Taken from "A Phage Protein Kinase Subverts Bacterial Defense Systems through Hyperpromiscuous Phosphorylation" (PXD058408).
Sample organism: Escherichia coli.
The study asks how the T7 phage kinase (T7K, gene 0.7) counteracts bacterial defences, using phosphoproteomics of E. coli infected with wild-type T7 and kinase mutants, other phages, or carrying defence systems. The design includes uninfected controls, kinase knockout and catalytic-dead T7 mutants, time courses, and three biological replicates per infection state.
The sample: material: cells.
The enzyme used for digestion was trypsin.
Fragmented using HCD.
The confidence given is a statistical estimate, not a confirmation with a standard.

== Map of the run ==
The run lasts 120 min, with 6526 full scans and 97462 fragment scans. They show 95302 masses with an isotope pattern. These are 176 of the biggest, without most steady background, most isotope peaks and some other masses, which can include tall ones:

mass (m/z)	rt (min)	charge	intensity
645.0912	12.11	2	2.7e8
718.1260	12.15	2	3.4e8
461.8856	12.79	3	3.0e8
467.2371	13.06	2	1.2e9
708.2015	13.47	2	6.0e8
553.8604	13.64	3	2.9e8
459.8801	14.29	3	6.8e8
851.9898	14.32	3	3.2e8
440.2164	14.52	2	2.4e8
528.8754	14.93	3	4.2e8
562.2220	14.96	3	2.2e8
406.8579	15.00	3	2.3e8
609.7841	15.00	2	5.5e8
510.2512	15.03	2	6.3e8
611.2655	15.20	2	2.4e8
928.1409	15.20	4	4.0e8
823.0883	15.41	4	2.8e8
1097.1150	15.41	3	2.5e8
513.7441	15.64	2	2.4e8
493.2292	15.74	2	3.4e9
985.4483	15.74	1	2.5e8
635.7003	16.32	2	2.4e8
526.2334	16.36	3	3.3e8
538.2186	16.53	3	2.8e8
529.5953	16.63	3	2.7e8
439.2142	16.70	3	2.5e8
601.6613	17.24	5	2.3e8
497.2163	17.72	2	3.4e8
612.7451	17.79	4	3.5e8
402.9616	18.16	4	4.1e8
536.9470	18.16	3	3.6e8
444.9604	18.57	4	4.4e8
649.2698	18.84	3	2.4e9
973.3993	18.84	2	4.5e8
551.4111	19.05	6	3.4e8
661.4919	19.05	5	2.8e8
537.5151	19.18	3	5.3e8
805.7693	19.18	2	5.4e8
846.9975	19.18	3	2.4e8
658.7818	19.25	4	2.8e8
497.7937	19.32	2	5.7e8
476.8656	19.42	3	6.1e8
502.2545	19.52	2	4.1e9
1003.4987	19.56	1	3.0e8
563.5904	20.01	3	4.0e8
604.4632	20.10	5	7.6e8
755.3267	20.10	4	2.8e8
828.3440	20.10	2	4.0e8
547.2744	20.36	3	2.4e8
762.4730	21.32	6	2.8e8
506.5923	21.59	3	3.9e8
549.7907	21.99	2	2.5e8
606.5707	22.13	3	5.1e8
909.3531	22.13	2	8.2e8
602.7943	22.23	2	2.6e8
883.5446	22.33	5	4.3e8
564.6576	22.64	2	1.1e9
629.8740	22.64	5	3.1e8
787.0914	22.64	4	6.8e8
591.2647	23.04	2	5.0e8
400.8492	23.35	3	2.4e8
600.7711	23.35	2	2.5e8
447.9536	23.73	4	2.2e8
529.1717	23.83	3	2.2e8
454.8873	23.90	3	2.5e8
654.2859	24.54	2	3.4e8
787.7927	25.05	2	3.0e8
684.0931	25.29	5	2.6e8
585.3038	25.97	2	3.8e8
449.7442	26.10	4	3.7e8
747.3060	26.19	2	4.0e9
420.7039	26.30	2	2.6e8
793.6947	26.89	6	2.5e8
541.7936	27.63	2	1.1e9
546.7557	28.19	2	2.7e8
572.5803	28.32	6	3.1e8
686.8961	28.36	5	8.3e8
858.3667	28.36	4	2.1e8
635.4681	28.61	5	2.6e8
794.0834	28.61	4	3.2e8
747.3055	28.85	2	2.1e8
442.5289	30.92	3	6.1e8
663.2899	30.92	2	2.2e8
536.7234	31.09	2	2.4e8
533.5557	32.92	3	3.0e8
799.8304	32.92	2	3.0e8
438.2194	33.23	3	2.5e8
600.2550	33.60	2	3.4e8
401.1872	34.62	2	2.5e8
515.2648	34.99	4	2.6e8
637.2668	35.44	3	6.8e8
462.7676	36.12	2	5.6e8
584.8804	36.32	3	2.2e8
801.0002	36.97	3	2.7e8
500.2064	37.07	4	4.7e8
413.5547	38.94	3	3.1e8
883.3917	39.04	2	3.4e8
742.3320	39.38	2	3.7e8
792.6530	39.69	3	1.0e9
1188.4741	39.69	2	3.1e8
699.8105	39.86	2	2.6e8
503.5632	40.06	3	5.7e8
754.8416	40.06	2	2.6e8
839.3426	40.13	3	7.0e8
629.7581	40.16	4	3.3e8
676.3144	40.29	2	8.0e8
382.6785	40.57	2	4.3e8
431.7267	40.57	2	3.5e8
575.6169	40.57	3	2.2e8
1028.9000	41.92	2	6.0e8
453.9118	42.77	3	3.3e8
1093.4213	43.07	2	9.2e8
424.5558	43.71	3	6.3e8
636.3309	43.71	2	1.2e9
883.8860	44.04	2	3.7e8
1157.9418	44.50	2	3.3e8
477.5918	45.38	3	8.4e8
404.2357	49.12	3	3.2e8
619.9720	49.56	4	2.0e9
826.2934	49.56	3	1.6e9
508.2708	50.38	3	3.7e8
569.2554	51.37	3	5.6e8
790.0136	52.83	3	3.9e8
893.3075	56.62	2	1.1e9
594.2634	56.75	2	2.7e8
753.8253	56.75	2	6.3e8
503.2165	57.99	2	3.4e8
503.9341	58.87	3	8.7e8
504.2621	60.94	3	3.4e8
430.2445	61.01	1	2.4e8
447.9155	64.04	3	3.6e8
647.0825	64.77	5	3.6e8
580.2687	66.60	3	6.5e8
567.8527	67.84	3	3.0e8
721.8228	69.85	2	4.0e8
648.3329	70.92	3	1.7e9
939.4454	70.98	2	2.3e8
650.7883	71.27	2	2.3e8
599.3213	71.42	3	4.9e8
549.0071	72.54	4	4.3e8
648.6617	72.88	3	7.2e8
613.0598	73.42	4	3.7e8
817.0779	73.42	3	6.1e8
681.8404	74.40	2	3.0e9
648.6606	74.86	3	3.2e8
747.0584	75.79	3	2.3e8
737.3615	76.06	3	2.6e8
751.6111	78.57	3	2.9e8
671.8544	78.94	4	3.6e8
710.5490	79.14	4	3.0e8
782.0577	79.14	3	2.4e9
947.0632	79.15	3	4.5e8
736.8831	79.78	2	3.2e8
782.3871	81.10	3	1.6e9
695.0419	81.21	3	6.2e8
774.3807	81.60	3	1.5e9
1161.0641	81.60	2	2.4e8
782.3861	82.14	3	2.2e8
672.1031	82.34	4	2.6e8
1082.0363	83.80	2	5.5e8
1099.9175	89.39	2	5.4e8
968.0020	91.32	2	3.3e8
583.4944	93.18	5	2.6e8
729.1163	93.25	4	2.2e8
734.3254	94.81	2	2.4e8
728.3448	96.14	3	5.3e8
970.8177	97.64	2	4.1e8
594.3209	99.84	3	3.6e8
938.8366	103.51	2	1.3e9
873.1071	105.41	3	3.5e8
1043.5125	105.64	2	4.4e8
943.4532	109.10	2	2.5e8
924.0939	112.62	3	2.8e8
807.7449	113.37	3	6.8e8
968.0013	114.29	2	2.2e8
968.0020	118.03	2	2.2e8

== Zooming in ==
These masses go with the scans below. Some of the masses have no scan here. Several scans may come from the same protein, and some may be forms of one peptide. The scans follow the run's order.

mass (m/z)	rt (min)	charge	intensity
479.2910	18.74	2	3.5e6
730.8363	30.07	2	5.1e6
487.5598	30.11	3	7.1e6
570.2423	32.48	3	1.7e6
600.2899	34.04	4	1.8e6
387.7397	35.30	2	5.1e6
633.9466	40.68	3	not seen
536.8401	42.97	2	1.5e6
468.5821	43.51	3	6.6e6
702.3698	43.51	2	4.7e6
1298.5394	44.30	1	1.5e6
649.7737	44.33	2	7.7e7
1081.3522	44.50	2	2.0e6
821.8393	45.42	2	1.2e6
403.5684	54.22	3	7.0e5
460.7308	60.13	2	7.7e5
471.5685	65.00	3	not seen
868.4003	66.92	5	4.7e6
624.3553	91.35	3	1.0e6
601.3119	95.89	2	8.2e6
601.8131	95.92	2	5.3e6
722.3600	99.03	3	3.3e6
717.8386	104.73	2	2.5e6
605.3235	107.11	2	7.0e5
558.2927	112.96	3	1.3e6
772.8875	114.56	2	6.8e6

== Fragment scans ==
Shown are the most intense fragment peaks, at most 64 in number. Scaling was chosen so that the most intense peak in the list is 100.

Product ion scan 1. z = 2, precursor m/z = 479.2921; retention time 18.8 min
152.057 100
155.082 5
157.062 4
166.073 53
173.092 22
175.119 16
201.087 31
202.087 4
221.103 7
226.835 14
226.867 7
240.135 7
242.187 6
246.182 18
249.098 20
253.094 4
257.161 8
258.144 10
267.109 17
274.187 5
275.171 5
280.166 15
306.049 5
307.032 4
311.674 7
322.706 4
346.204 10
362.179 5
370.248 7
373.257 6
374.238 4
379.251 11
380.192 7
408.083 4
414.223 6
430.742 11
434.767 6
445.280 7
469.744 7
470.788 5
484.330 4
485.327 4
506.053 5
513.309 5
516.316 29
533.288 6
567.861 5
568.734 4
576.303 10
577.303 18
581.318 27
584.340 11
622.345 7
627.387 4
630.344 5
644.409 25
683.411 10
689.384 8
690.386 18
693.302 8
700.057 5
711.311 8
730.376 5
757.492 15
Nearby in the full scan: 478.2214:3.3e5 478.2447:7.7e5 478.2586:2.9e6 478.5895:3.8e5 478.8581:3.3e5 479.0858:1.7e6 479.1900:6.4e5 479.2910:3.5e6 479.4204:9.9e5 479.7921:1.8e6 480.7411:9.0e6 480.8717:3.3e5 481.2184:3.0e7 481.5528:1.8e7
Best match: AEIKAAVQK (99%)
Source protein: Large ribosomal subunit protein uL23 (rplW, P0ADZ2)
What each peak is:
a2: 173.09
b2: 201.09
y2-H2O: 257.16
y2-NH3: 258.14
y2: 275.17
y6^2: 322.71
y3: 374.24
y7^2: 379.25
y8-H2O^2: 434.77
y4: 445.28
b5: 513.31
y5: 516.32
b6: 584.34
y6-NH3: 627.39
y6: 644.41
b7: 683.41
y7: 757.49

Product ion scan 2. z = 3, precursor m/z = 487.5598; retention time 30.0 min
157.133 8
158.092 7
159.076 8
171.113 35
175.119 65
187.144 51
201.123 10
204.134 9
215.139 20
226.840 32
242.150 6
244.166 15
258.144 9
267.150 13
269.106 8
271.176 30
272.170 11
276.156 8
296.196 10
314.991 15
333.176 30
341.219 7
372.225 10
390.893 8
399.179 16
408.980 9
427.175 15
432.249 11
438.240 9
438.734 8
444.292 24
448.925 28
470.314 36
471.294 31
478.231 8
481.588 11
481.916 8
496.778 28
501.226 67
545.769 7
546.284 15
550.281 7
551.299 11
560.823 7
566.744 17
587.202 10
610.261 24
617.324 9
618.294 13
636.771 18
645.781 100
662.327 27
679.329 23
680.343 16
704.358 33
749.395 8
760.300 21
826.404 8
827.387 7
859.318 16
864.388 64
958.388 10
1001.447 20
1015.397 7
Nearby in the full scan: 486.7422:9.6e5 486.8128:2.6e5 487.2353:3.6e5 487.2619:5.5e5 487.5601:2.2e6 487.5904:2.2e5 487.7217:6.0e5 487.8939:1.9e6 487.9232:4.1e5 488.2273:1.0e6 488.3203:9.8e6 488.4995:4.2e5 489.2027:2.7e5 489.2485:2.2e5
Best match: GIASMHC[+57.0215]SANVGEK (99%)
Source protein: Phosphoenolpyruvate carboxykinase (ATP) (pckA, P22259)
What each peak is:
b2: 171.11
b3: 242.15
y2-H2O: 258.14
y2: 276.16
y3: 333.18
int. ASMH: 427.18
y4: 432.25
y9^2: 501.23
y5: 546.28
y10^2: 566.74
y11^2: 610.26
y6: 617.32
y12-H2O^2: 636.77
y12^2: 645.78
y7: 704.36
y8: 864.39
y9: 1001.45

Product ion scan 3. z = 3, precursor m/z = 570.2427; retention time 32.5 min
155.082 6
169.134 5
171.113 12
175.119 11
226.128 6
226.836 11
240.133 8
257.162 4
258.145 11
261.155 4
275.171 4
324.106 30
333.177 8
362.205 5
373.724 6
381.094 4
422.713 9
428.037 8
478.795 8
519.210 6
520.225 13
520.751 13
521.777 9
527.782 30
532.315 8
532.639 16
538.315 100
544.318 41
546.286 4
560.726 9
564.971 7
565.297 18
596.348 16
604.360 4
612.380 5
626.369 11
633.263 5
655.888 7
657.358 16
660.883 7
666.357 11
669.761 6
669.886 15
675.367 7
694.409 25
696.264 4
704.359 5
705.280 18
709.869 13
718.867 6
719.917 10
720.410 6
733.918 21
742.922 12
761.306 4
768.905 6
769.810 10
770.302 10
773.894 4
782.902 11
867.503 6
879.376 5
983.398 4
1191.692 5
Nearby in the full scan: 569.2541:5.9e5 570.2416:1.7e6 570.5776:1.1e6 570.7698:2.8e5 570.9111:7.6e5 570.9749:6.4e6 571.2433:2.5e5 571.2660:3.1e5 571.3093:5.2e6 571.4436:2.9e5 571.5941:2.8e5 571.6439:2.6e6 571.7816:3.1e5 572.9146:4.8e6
Best match: GIASMHC[+305.0682]SANVGEK (40%)
Source protein: Phosphoenolpyruvate carboxykinase (ATP) (pckA, P22259), if the peptide is right
What each peak is:
b2: 171.11
y2-H2O: 258.15
y3: 333.18
y5: 546.29
y7: 704.36
y12^2: 769.81

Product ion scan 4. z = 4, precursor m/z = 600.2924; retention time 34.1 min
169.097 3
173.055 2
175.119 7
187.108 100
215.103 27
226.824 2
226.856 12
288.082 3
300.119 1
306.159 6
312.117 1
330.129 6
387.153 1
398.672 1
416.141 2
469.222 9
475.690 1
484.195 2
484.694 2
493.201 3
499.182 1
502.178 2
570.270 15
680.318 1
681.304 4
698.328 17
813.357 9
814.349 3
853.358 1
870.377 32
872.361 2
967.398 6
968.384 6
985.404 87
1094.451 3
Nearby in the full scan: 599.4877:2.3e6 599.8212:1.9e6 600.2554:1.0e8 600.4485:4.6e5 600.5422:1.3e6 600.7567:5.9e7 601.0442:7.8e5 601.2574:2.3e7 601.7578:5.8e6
Best match: unidentified
Part of the spectrum fits: DVDGDQTYMR/2 at m/z 600.25, with y1 175.12, b2 215.10, y2 306.16, b3 330.13, b4 387.15, y3 469.22, b5 502.18, y4 570.27, y5 698.33, y6 813.36, y7 870.38, y8 985.40

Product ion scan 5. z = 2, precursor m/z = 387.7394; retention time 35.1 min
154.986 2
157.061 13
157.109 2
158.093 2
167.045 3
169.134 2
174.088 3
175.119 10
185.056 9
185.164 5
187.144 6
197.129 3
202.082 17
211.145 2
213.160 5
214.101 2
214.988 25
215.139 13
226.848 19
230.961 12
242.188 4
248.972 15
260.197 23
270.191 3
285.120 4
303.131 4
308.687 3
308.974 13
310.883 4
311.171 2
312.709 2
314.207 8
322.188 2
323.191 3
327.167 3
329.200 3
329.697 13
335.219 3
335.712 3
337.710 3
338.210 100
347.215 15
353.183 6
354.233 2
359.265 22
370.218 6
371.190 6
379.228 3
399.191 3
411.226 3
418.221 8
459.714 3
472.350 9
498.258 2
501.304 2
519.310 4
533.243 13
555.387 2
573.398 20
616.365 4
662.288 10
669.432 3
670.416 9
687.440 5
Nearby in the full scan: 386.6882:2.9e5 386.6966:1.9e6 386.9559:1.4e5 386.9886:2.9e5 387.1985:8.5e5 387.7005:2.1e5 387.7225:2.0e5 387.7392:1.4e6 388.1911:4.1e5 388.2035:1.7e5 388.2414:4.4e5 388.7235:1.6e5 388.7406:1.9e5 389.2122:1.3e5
Best match: SNTIVLK (99%)
Source protein: Large ribosomal subunit protein uL23 (rplW, P0ADZ2)
What each peak is:
a2: 174.09
b2-NH3: 185.06
b2: 202.08
y2-H2O: 242.19
y2: 260.20
b3-H2O: 285.12
b3: 303.13
int. TIV: 314.21
y6-H2O^2: 335.22
y6-NH3^2: 335.71
y3: 359.27
precursor-NH3^2: 379.23
b4-NH3: 399.19
y4: 472.35
b5-NH3: 498.26
y5-H2O: 555.39
y5: 573.40
y6-H2O: 669.43
y6-NH3: 670.42
y6: 687.44

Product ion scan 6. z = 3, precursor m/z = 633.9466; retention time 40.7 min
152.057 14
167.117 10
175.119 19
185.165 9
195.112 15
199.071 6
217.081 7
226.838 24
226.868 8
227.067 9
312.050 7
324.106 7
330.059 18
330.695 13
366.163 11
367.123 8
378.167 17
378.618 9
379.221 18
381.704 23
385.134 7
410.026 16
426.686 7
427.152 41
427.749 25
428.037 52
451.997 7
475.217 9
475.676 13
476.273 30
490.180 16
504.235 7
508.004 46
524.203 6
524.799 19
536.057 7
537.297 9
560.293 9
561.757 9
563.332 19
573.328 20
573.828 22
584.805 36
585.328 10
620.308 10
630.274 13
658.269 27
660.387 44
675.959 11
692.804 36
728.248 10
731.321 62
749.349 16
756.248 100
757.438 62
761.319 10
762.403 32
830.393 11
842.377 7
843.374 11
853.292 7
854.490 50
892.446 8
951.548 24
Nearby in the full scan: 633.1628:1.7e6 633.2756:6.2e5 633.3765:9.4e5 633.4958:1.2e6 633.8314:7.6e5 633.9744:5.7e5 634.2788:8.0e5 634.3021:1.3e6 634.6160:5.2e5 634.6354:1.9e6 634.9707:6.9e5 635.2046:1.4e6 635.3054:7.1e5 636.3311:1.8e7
Best match: EDGTIDFDDGSKTENTR (90%)
Source protein: Phosphoenolpyruvate carboxykinase (ATP) (pckA, P22259)
What each peak is:
y1: 175.12
a2: 217.08
b2-H2O: 227.07
b4-H2O: 385.13
y9^2: 504.24
y10^2: 561.76
y5: 620.31
y12^2: 692.80
y13^2: 749.35
y8: 892.45

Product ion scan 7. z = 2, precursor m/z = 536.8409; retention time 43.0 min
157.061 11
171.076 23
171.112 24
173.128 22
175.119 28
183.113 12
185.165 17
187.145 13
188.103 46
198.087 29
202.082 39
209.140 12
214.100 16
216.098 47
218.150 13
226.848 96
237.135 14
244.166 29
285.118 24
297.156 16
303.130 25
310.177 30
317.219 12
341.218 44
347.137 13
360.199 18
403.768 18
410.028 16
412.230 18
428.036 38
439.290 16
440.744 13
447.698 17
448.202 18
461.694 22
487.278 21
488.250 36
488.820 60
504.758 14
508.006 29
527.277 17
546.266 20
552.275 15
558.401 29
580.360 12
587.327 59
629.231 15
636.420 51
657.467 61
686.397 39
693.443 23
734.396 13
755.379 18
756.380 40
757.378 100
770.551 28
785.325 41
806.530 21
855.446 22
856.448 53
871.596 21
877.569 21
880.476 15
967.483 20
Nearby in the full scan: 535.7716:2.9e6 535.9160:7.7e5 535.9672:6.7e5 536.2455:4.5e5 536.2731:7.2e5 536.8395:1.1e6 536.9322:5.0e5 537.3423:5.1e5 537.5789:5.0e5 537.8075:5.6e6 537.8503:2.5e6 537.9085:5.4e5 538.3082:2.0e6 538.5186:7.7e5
Against scan 5, the neutral mass is about 298.20 Da heavier. The peaks in common include scan 5's b2 and b3. Shifted by that mass: that scan's y2 to 558.40 (y5 here), y3 to 657.47 (y6 here), y4 to 770.55 (y7 here), y5 to 871.60 (y8 here).
Best match: SNTIVLKVAK (90%)
Source protein: Large ribosomal subunit protein uL23 (rplW, P0ADZ2)
What each peak is:
b2: 202.08
y2: 218.15
b3-H2O: 285.12
b3: 303.13
y3: 317.22
y5: 558.40
y6: 657.47
y7: 770.55
y8: 871.60

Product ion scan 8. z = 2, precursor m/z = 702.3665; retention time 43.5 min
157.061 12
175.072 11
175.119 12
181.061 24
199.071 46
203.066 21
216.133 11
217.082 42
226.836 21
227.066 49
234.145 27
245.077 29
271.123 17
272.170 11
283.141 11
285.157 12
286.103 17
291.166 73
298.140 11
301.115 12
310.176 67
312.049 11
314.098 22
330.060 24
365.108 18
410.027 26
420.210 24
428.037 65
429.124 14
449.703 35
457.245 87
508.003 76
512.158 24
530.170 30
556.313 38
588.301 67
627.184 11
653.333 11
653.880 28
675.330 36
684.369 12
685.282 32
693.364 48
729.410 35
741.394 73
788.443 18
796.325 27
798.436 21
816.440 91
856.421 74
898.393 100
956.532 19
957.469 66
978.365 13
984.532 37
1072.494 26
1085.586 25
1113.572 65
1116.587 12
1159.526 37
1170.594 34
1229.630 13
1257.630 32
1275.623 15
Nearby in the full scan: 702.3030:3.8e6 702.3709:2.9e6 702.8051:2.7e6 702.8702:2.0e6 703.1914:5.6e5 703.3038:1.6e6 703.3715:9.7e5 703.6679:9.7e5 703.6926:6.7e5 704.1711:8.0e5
Best match: MRLNTLSPAEGSK (99%)
Source protein: Large ribosomal subunit protein uL15 (rplO, P02413)
What each peak is:
y2-H2O: 216.13
y2: 234.15
b2-NH3: 271.12
y3: 291.17
int. PAE: 298.14
y4: 420.21
b8^2: 457.25
y6: 588.30
y7: 675.33
precursor-H2O^2: 693.36
b6: 729.41
a7: 788.44
b7-H2O: 798.44
b7: 816.44
a9: 956.53
b9: 984.53
b10: 1113.57
y11: 1116.59
b11: 1170.59
a12: 1229.63
b12: 1257.63
Looks chimeric with: EDSDTDGQVFYK/2 at m/z 702.30, with b2 245.08, y2 310.18, y4 556.31, y5 684.37, y6 741.39, y7 856.42, y8 957.47, y9 1072.49, y10 1159.53

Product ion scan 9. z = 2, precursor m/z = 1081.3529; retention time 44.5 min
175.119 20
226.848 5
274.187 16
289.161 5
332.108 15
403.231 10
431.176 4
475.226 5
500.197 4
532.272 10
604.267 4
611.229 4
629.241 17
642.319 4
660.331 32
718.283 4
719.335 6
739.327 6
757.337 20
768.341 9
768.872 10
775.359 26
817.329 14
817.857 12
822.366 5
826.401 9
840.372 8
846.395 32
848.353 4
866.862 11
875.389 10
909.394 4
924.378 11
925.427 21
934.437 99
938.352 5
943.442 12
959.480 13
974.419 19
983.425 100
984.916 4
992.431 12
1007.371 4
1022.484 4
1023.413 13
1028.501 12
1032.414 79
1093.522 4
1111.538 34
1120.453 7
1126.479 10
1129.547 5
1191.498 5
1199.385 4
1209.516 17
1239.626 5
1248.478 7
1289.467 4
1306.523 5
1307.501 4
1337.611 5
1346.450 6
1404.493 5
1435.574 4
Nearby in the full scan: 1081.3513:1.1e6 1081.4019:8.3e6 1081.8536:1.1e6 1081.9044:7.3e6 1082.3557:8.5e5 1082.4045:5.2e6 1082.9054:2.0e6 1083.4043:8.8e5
Best match: not identified

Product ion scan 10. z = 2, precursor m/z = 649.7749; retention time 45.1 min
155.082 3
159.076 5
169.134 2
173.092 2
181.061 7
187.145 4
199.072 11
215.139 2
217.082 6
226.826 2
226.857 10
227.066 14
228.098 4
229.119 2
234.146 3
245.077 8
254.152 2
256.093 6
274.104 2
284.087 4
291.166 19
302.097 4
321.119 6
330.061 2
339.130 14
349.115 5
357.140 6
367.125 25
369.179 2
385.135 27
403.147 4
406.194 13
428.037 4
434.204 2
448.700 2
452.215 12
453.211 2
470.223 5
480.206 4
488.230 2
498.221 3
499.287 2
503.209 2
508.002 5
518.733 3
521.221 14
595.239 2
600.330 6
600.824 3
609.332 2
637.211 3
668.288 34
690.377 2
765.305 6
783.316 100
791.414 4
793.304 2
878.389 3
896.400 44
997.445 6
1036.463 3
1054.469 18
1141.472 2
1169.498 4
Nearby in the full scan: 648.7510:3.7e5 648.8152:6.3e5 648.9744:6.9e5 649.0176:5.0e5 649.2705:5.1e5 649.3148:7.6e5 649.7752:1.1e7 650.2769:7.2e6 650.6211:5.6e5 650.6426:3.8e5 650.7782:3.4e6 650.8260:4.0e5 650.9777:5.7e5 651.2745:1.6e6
Best match: EDGTIDFDDGSK (99%)
Source protein: Phosphoenolpyruvate carboxykinase (ATP) (pckA, P22259)
What each peak is:
int. GT: 159.08
int. TI-CO: 187.15
int. TI: 215.14
a2: 217.08
b2-H2O: 227.07
int. ID: 229.12
y2: 234.15
b2: 245.08
a3: 274.10
b3-H2O: 284.09
y3: 291.17
b3: 302.10
b4-H2O: 385.14
b4: 403.15
y4: 406.19
y8^2: 448.70
b5-H2O: 498.22
y5-H2O: 503.21
y10-H2O^2: 518.73
y5: 521.22
y6: 668.29
y7-H2O: 765.31
y7: 783.32
y8-H2O: 878.39
y8: 896.40
y9: 997.45
y10-H2O: 1036.46
y10: 1054.47
y11: 1169.50

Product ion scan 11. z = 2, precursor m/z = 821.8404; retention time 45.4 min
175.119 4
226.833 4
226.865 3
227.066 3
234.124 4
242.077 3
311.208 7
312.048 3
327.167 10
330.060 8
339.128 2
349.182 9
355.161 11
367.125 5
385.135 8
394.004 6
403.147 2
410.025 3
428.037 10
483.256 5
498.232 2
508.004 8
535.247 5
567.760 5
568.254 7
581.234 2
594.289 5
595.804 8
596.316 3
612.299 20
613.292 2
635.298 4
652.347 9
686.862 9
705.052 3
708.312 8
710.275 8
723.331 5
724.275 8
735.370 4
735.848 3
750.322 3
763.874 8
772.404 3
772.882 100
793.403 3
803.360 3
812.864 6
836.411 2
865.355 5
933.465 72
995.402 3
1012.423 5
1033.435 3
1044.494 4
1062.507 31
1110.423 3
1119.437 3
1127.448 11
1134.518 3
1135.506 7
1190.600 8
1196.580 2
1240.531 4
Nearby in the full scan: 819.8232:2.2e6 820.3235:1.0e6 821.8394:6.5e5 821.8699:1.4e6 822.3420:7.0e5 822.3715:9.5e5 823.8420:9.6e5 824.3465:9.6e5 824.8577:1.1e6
Compared with scan 10, this peptide measures about 344.13 Da heavier. Recurring here: scan 10's b4. Moved by the same mass: that scan's y3 to 635.30 (y6 here), y4 to 750.32 (y7 here), y5 to 865.36 (y8 here), y6 to 1012.42 (y9 here), y7 to 1127.45 (y10 here).
Best match: EDGTIDFDDGSKTEN (90%)
Source protein: Phosphoenolpyruvate carboxykinase (ATP) (pckA, P22259)
What each peak is:
b2-H2O: 227.07
b4-H2O: 385.14
b4: 403.15
y6: 635.30
y7: 750.32
y8: 865.36
y9-NH3: 995.40
y9: 1012.42
y10-NH3: 1110.42
y10: 1127.45
y11: 1240.53

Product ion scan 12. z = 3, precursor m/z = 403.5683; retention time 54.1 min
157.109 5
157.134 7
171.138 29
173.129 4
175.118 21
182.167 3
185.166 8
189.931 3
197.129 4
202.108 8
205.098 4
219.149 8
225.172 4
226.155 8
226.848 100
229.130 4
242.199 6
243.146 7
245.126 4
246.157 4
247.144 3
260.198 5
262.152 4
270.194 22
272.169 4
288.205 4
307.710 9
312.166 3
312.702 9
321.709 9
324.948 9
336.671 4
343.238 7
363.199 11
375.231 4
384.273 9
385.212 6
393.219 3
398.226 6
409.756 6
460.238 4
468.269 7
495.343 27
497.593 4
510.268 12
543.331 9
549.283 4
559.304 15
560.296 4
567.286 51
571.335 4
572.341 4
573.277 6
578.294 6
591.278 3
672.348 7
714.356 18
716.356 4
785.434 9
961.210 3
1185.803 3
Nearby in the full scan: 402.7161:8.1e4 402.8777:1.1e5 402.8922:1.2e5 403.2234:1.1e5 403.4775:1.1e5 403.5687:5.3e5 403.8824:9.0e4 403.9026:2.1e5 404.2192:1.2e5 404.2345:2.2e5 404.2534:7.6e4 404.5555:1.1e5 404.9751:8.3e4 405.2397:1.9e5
Best match: RLPKFGFTSR (99%)
Source protein: Large ribosomal subunit protein uL15 (rplO, P02413)
What each peak is:
y1-H2O: 157.11
y1: 175.12
a2: 242.20
y2-NH3: 245.13
y2: 262.15
b2: 270.19
b5-H2O^2: 312.70
b5^2: 321.71
y3: 363.20
b4: 495.34
y4: 510.27
y5-H2O: 549.28
y5: 567.29
y6: 714.36

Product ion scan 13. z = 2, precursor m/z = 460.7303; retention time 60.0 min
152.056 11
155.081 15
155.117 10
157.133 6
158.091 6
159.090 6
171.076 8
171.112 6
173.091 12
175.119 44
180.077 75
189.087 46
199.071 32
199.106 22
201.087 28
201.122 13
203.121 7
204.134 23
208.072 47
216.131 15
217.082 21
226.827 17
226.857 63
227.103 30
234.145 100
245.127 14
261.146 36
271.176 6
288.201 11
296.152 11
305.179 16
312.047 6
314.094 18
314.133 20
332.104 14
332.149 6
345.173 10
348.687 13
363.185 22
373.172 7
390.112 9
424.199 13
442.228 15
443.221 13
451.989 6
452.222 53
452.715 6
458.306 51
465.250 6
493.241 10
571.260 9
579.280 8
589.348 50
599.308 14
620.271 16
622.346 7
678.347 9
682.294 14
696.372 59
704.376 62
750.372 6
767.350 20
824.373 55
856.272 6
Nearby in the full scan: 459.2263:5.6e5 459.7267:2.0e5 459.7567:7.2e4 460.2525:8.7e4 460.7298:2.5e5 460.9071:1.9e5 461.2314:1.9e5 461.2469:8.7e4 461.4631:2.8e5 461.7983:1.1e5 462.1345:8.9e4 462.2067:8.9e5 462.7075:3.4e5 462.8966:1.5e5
Best match: DTDMGLLR (99%)
What each peak is:
y1-NH3: 158.09
y1: 175.12
a2: 189.09
b2-H2O: 199.07
b2: 217.08
y2-NH3: 271.18
y2: 288.20
b3-H2O: 314.09
b3: 332.10
y4: 458.31
y5: 589.35
y6: 704.38

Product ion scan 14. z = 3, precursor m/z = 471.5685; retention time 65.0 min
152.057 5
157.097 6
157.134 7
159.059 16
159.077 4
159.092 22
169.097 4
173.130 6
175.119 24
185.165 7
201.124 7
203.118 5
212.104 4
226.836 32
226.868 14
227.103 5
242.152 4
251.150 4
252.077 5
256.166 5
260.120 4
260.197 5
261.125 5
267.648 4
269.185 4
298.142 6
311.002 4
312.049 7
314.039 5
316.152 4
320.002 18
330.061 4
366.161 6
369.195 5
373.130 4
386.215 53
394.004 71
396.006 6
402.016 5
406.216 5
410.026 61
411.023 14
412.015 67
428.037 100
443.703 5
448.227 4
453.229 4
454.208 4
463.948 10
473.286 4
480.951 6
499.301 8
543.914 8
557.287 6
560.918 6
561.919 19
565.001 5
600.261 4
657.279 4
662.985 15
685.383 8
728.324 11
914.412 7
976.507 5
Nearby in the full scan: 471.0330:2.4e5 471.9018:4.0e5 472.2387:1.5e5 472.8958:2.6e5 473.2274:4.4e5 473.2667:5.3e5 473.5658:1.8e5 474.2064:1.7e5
Best match: APMHYQWLPNR (99%)
What each peak is:
Imm-W: 159.09
b2: 169.10
y1: 175.12
y3-NH3: 369.20
y3: 386.22
y4: 499.30
y8^2: 557.29
b5: 600.26
y5: 685.38
b6: 728.32
b7: 914.41
y7: 976.51

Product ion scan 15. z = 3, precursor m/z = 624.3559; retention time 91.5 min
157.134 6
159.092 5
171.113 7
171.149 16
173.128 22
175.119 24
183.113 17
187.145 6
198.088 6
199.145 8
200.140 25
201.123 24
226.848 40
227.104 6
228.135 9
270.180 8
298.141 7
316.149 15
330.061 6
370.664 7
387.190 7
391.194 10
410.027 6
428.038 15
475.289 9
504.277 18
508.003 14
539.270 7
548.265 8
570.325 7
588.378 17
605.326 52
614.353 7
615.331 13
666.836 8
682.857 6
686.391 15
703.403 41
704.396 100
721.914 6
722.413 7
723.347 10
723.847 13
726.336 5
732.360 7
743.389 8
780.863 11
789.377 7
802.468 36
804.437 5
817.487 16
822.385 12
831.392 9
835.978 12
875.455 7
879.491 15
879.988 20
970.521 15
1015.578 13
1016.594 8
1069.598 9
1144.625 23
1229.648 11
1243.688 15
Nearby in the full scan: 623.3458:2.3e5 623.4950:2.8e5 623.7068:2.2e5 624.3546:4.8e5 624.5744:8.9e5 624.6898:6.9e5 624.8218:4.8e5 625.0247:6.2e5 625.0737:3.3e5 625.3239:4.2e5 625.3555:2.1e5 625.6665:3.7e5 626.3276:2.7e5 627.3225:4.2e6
Best match: LSDLAKVEGGVVDLNTLK (99%)
Source protein: Large ribosomal subunit protein uL15 (rplO, P02413)
What each peak is:
a2: 173.13
b2-H2O: 183.11
b2: 201.12
b3-H2O: 298.14
b3: 316.15
int. SDLA: 387.19
y4: 475.29
y5: 588.38
y13^2: 686.39
y6: 703.40
y14^2: 721.91
y14^2+i: 722.41
y7: 802.47
y16^2: 835.98
y17^2: 879.49
y17^2+i: 879.99
b10: 970.52
y10: 1015.58
b11: 1069.60
y11: 1144.63
y12: 1243.69
Looks chimeric with: QVSDGVAHIHASFNNTIVTITDR/4 at m/z 624.57, with y1 175.12, b2 228.14, y3 391.19, y4 504.28, y5 605.33, y6 704.40

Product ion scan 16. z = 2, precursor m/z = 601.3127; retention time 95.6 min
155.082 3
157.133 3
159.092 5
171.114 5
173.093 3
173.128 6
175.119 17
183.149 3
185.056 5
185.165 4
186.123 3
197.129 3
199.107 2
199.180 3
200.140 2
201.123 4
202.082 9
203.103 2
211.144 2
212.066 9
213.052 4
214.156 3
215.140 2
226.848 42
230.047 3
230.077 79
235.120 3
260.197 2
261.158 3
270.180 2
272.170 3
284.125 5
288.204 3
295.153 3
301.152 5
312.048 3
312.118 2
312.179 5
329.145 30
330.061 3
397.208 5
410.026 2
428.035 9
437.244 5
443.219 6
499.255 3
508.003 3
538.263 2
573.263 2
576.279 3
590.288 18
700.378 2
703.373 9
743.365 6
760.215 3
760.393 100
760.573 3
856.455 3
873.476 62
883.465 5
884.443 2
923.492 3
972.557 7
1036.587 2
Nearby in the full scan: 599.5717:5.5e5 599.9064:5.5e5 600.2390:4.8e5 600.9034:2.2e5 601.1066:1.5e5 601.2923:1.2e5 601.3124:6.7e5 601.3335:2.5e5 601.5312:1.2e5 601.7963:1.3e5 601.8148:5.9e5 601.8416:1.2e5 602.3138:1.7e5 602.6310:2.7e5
Best match: DNVIGLFMHR (99%)
What each peak is:
int. IG: 171.11
y1: 175.12
a2: 202.08
b2-H2O: 212.07
b2-NH3: 213.05
b2: 230.08
int. LF: 261.16
int. VIG: 270.18
y2-NH3: 295.15
a3: 301.15
b3-NH3: 312.12
y2: 312.18
b3: 329.15
y7^2: 437.24
y3: 443.22
b5: 499.26
y4-NH3: 573.26
y4: 590.29
y5: 703.37
y6-NH3: 743.37
y6: 760.39
y7-NH3: 856.46
y7: 873.48
y8: 972.56

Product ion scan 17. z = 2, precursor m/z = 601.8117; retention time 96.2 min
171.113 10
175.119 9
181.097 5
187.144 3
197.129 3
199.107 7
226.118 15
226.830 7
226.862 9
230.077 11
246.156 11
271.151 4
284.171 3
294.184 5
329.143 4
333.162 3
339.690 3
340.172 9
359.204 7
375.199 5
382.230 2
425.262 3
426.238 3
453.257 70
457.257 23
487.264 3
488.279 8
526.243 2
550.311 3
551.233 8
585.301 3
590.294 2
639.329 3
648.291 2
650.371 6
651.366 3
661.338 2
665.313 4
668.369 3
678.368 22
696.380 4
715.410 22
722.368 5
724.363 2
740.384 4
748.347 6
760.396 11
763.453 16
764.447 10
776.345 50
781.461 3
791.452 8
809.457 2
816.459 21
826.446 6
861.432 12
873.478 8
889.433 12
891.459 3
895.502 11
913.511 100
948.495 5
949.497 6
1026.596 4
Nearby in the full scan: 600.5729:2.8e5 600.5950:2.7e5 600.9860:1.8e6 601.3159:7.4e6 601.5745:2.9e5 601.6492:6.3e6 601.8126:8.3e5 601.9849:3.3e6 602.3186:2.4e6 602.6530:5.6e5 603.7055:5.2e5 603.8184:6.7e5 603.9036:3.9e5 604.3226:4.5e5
Best match: DNVIGLFMHR with an M+1 precursor (40%)
What each peak is:
y1: 175.12
b2: 230.08
b3: 329.14
y4: 590.29
y6: 760.40
y7: 873.48

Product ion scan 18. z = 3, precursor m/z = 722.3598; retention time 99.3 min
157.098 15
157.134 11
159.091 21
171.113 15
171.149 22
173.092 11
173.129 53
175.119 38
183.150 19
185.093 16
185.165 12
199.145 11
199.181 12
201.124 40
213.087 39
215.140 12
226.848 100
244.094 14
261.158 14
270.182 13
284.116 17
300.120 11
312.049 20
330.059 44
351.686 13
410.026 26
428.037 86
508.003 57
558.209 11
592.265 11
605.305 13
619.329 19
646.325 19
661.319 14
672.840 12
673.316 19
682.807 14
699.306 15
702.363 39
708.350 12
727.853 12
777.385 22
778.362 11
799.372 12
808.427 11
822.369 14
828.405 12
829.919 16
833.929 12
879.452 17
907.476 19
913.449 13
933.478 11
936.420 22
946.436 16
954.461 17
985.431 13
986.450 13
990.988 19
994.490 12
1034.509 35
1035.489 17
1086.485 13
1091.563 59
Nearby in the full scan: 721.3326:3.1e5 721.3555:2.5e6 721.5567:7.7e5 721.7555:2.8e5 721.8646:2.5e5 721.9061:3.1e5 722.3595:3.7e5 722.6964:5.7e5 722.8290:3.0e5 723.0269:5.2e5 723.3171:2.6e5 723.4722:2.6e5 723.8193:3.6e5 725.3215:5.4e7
Best match: PSDEELAGFKPDFIVMNGAK (70%)
Source protein: Phosphoenolpyruvate carboxykinase (ATP) (pckA, P22259), if the peptide is right
What each peak is:
a2: 157.10
b2: 185.09
y2-NH3: 201.12
b3: 300.12
b5: 558.21
y6: 619.33
y17^2: 933.48
y18^2: 990.99
y9: 994.49
y19^2: 1034.51
y10: 1091.56

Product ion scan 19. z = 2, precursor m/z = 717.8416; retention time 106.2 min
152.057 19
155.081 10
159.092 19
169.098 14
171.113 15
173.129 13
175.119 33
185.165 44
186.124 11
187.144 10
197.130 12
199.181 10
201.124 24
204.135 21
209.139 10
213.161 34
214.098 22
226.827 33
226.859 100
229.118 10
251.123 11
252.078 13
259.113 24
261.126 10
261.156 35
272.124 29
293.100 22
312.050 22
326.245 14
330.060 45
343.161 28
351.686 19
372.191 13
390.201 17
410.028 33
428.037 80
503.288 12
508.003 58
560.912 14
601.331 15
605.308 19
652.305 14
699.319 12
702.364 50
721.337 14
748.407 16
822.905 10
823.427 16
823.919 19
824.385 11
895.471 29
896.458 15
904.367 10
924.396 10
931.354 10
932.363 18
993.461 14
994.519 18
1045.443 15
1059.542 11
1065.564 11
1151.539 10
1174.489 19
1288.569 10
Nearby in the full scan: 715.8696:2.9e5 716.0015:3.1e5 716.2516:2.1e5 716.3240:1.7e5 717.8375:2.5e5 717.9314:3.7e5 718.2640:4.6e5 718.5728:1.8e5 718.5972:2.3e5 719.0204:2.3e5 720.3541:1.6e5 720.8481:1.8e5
Best match: GDVAVFFGLS[+79.9663]GTGK (45%) or GDVAVFFGLSGT[+79.9663]GK (35%)
The site of the modification is ambiguous.
Source protein: Phosphoenolpyruvate carboxykinase (ATP) (pckA, P22259), if the peptide is right
What each peak is for the leading candidate:
y2-H2O: 186.12
y2: 204.14
b3: 272.12
b4: 343.16
y7-H3PO4: 601.33
y7: 699.32
y8-H3PO4: 748.41
y9-H3PO4: 895.47
y9: 993.46
y10-H3PO4: 994.52
y11-H3PO4: 1065.56
b13: 1288.57

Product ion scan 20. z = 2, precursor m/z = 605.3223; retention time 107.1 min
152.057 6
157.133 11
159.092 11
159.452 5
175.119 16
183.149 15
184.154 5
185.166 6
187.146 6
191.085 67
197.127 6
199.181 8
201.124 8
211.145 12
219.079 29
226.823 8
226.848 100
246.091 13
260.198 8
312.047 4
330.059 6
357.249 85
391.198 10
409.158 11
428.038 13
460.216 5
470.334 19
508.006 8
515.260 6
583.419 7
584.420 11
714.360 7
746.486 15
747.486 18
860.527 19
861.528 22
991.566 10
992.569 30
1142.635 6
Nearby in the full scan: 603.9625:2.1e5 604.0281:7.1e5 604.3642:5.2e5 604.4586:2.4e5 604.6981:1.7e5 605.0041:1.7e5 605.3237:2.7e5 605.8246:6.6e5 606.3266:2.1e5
Best match: SMMNYLLPLK (99%)
Source protein: Phosphoenolpyruvate carboxykinase (ATP) (pckA, P22259)
What each peak is:
a2: 191.09
b2: 219.08
y2: 260.20
y3: 357.25
int. NYL: 391.20
int. MNY: 409.16
y4: 470.33
y5: 583.42
y6: 746.49
y7: 860.53
y8: 991.57

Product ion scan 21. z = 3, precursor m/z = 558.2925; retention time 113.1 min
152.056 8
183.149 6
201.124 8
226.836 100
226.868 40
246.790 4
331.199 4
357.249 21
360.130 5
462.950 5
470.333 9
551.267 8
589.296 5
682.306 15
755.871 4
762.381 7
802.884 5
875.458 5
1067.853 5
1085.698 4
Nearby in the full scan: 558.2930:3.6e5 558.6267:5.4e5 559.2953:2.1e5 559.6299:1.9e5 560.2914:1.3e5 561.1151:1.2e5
Compared with scan 20, this peptide measures about 463.23 Da heavier. Recurring here: scan 20's y3 and y4. Moved by the same mass: that scan's b2 to 682.31 (b6 here).
Best match: KGMFSMMNYLLPLK (90%)
Source protein: Phosphoenolpyruvate carboxykinase (ATP) (pckA, P22259)
What each peak is:
y3: 357.25
y4: 470.33
b5: 551.27
b6: 682.31

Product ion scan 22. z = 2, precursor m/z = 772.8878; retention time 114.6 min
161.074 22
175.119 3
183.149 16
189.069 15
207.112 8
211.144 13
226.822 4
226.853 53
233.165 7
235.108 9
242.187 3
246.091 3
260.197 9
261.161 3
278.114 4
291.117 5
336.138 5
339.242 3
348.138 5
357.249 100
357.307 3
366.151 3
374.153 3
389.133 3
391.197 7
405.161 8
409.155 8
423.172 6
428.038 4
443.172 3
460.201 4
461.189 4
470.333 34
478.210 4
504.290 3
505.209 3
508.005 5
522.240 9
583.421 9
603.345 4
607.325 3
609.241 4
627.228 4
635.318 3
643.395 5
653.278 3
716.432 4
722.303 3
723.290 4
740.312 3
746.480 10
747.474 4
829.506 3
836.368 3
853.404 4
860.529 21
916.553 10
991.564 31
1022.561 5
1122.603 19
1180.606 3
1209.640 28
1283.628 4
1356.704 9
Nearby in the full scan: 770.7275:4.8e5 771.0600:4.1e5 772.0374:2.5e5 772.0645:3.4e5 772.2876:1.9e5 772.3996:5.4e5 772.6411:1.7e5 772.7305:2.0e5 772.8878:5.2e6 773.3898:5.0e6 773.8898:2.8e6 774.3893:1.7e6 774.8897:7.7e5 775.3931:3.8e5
Against scan 21, the neutral mass is about 128.09 Da lighter. The peaks in common include scan 21's y3 and y4. Shifted by that mass: that scan's b5 to 423.17 (b4 here).
Best match: GMFSMMNYLLPLK (99%)
Source protein: Phosphoenolpyruvate carboxykinase (ATP) (pckA, P22259)
What each peak is:
a2: 161.07
int. LP-CO: 183.15
b2: 189.07
int. FS-CO: 207.11
int. LP: 211.14
int. FS: 235.11
y2-H2O: 242.19
int. MN: 246.09
y2: 260.20
int. NY: 278.11
b3: 336.14
y3-H2O: 339.24
int. MFS-H2O: 348.14
y3: 357.25
int. MFS: 366.15
int. NYL: 391.20
b4-H2O: 405.16
int. MNY: 409.16
b4: 423.17
y4: 470.33
int. MNYL: 522.24
y5: 583.42
y6: 746.48
y7: 860.53
y8: 991.56
y9: 1122.60
y10: 1209.64
y11: 1356.70

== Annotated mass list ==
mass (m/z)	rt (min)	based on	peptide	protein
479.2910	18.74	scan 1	AEIKAAVQK	rplW
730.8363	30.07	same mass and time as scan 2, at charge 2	GIASMHC[+57.0215]SANVGEK	pckA
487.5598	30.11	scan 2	GIASMHC[+57.0215]SANVGEK	pckA
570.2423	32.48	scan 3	GIASMHC[+305.0682]SANVGEK (only a guess)	pckA, if the peptide is right
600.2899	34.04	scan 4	unknown	-
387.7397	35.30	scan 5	SNTIVLK	rplW
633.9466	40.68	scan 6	EDGTIDFDDGSKTENTR	pckA
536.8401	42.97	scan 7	SNTIVLKVAK	rplW
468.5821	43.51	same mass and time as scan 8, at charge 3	MRLNTLSPAEGSK	rplO
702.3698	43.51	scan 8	MRLNTLSPAEGSK	rplO
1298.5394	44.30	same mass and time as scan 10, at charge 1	EDGTIDFDDGSK	pckA
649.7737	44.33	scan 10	EDGTIDFDDGSK	pckA
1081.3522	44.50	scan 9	unknown	-
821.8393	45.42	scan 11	EDGTIDFDDGSKTEN	pckA
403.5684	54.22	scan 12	RLPKFGFTSR	rplO
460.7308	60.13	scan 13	DTDMGLLR	-
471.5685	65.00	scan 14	APMHYQWLPNR	-
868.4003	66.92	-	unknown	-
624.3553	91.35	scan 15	LSDLAKVEGGVVDLNTLK	rplO
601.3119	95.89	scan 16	DNVIGLFMHR	-
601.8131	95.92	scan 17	DNVIGLFMHR with an M+1 precursor (only a guess)	-
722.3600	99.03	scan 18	PSDEELAGFKPDFIVMNGAK (uncertain)	pckA, if the peptide is right
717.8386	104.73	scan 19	GDVAVFFGLS[+79.9663]GTGK (only a guess)	pckA, if the peptide is right
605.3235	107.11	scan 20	SMMNYLLPLK	pckA
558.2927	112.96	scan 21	KGMFSMMNYLLPLK	pckA
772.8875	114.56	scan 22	GMFSMMNYLLPLK	pckA

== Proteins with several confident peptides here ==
- Scans 1, 5 and 7: 3 peptides of Large ribosomal subunit protein uL23 (rplW, P0ADZ2). These scans cover residues 27-36 and 41-49 of its 100 residues.
- Scans 2, 6, 10, 11, 20, 21 and 22: 7 peptides of Phosphoenolpyruvate carboxykinase (ATP) (pckA, P22259). These scans cover residues 213-240 and 317-333 of its 540 residues. Scans 3, 18 and 19 may belong here too.
- Scans 8, 12 and 15: 3 peptides of Large ribosomal subunit protein uL15 (rplO, P02413). These scans cover residues 1-13, 60-69 and 79-96 of its 144 residues.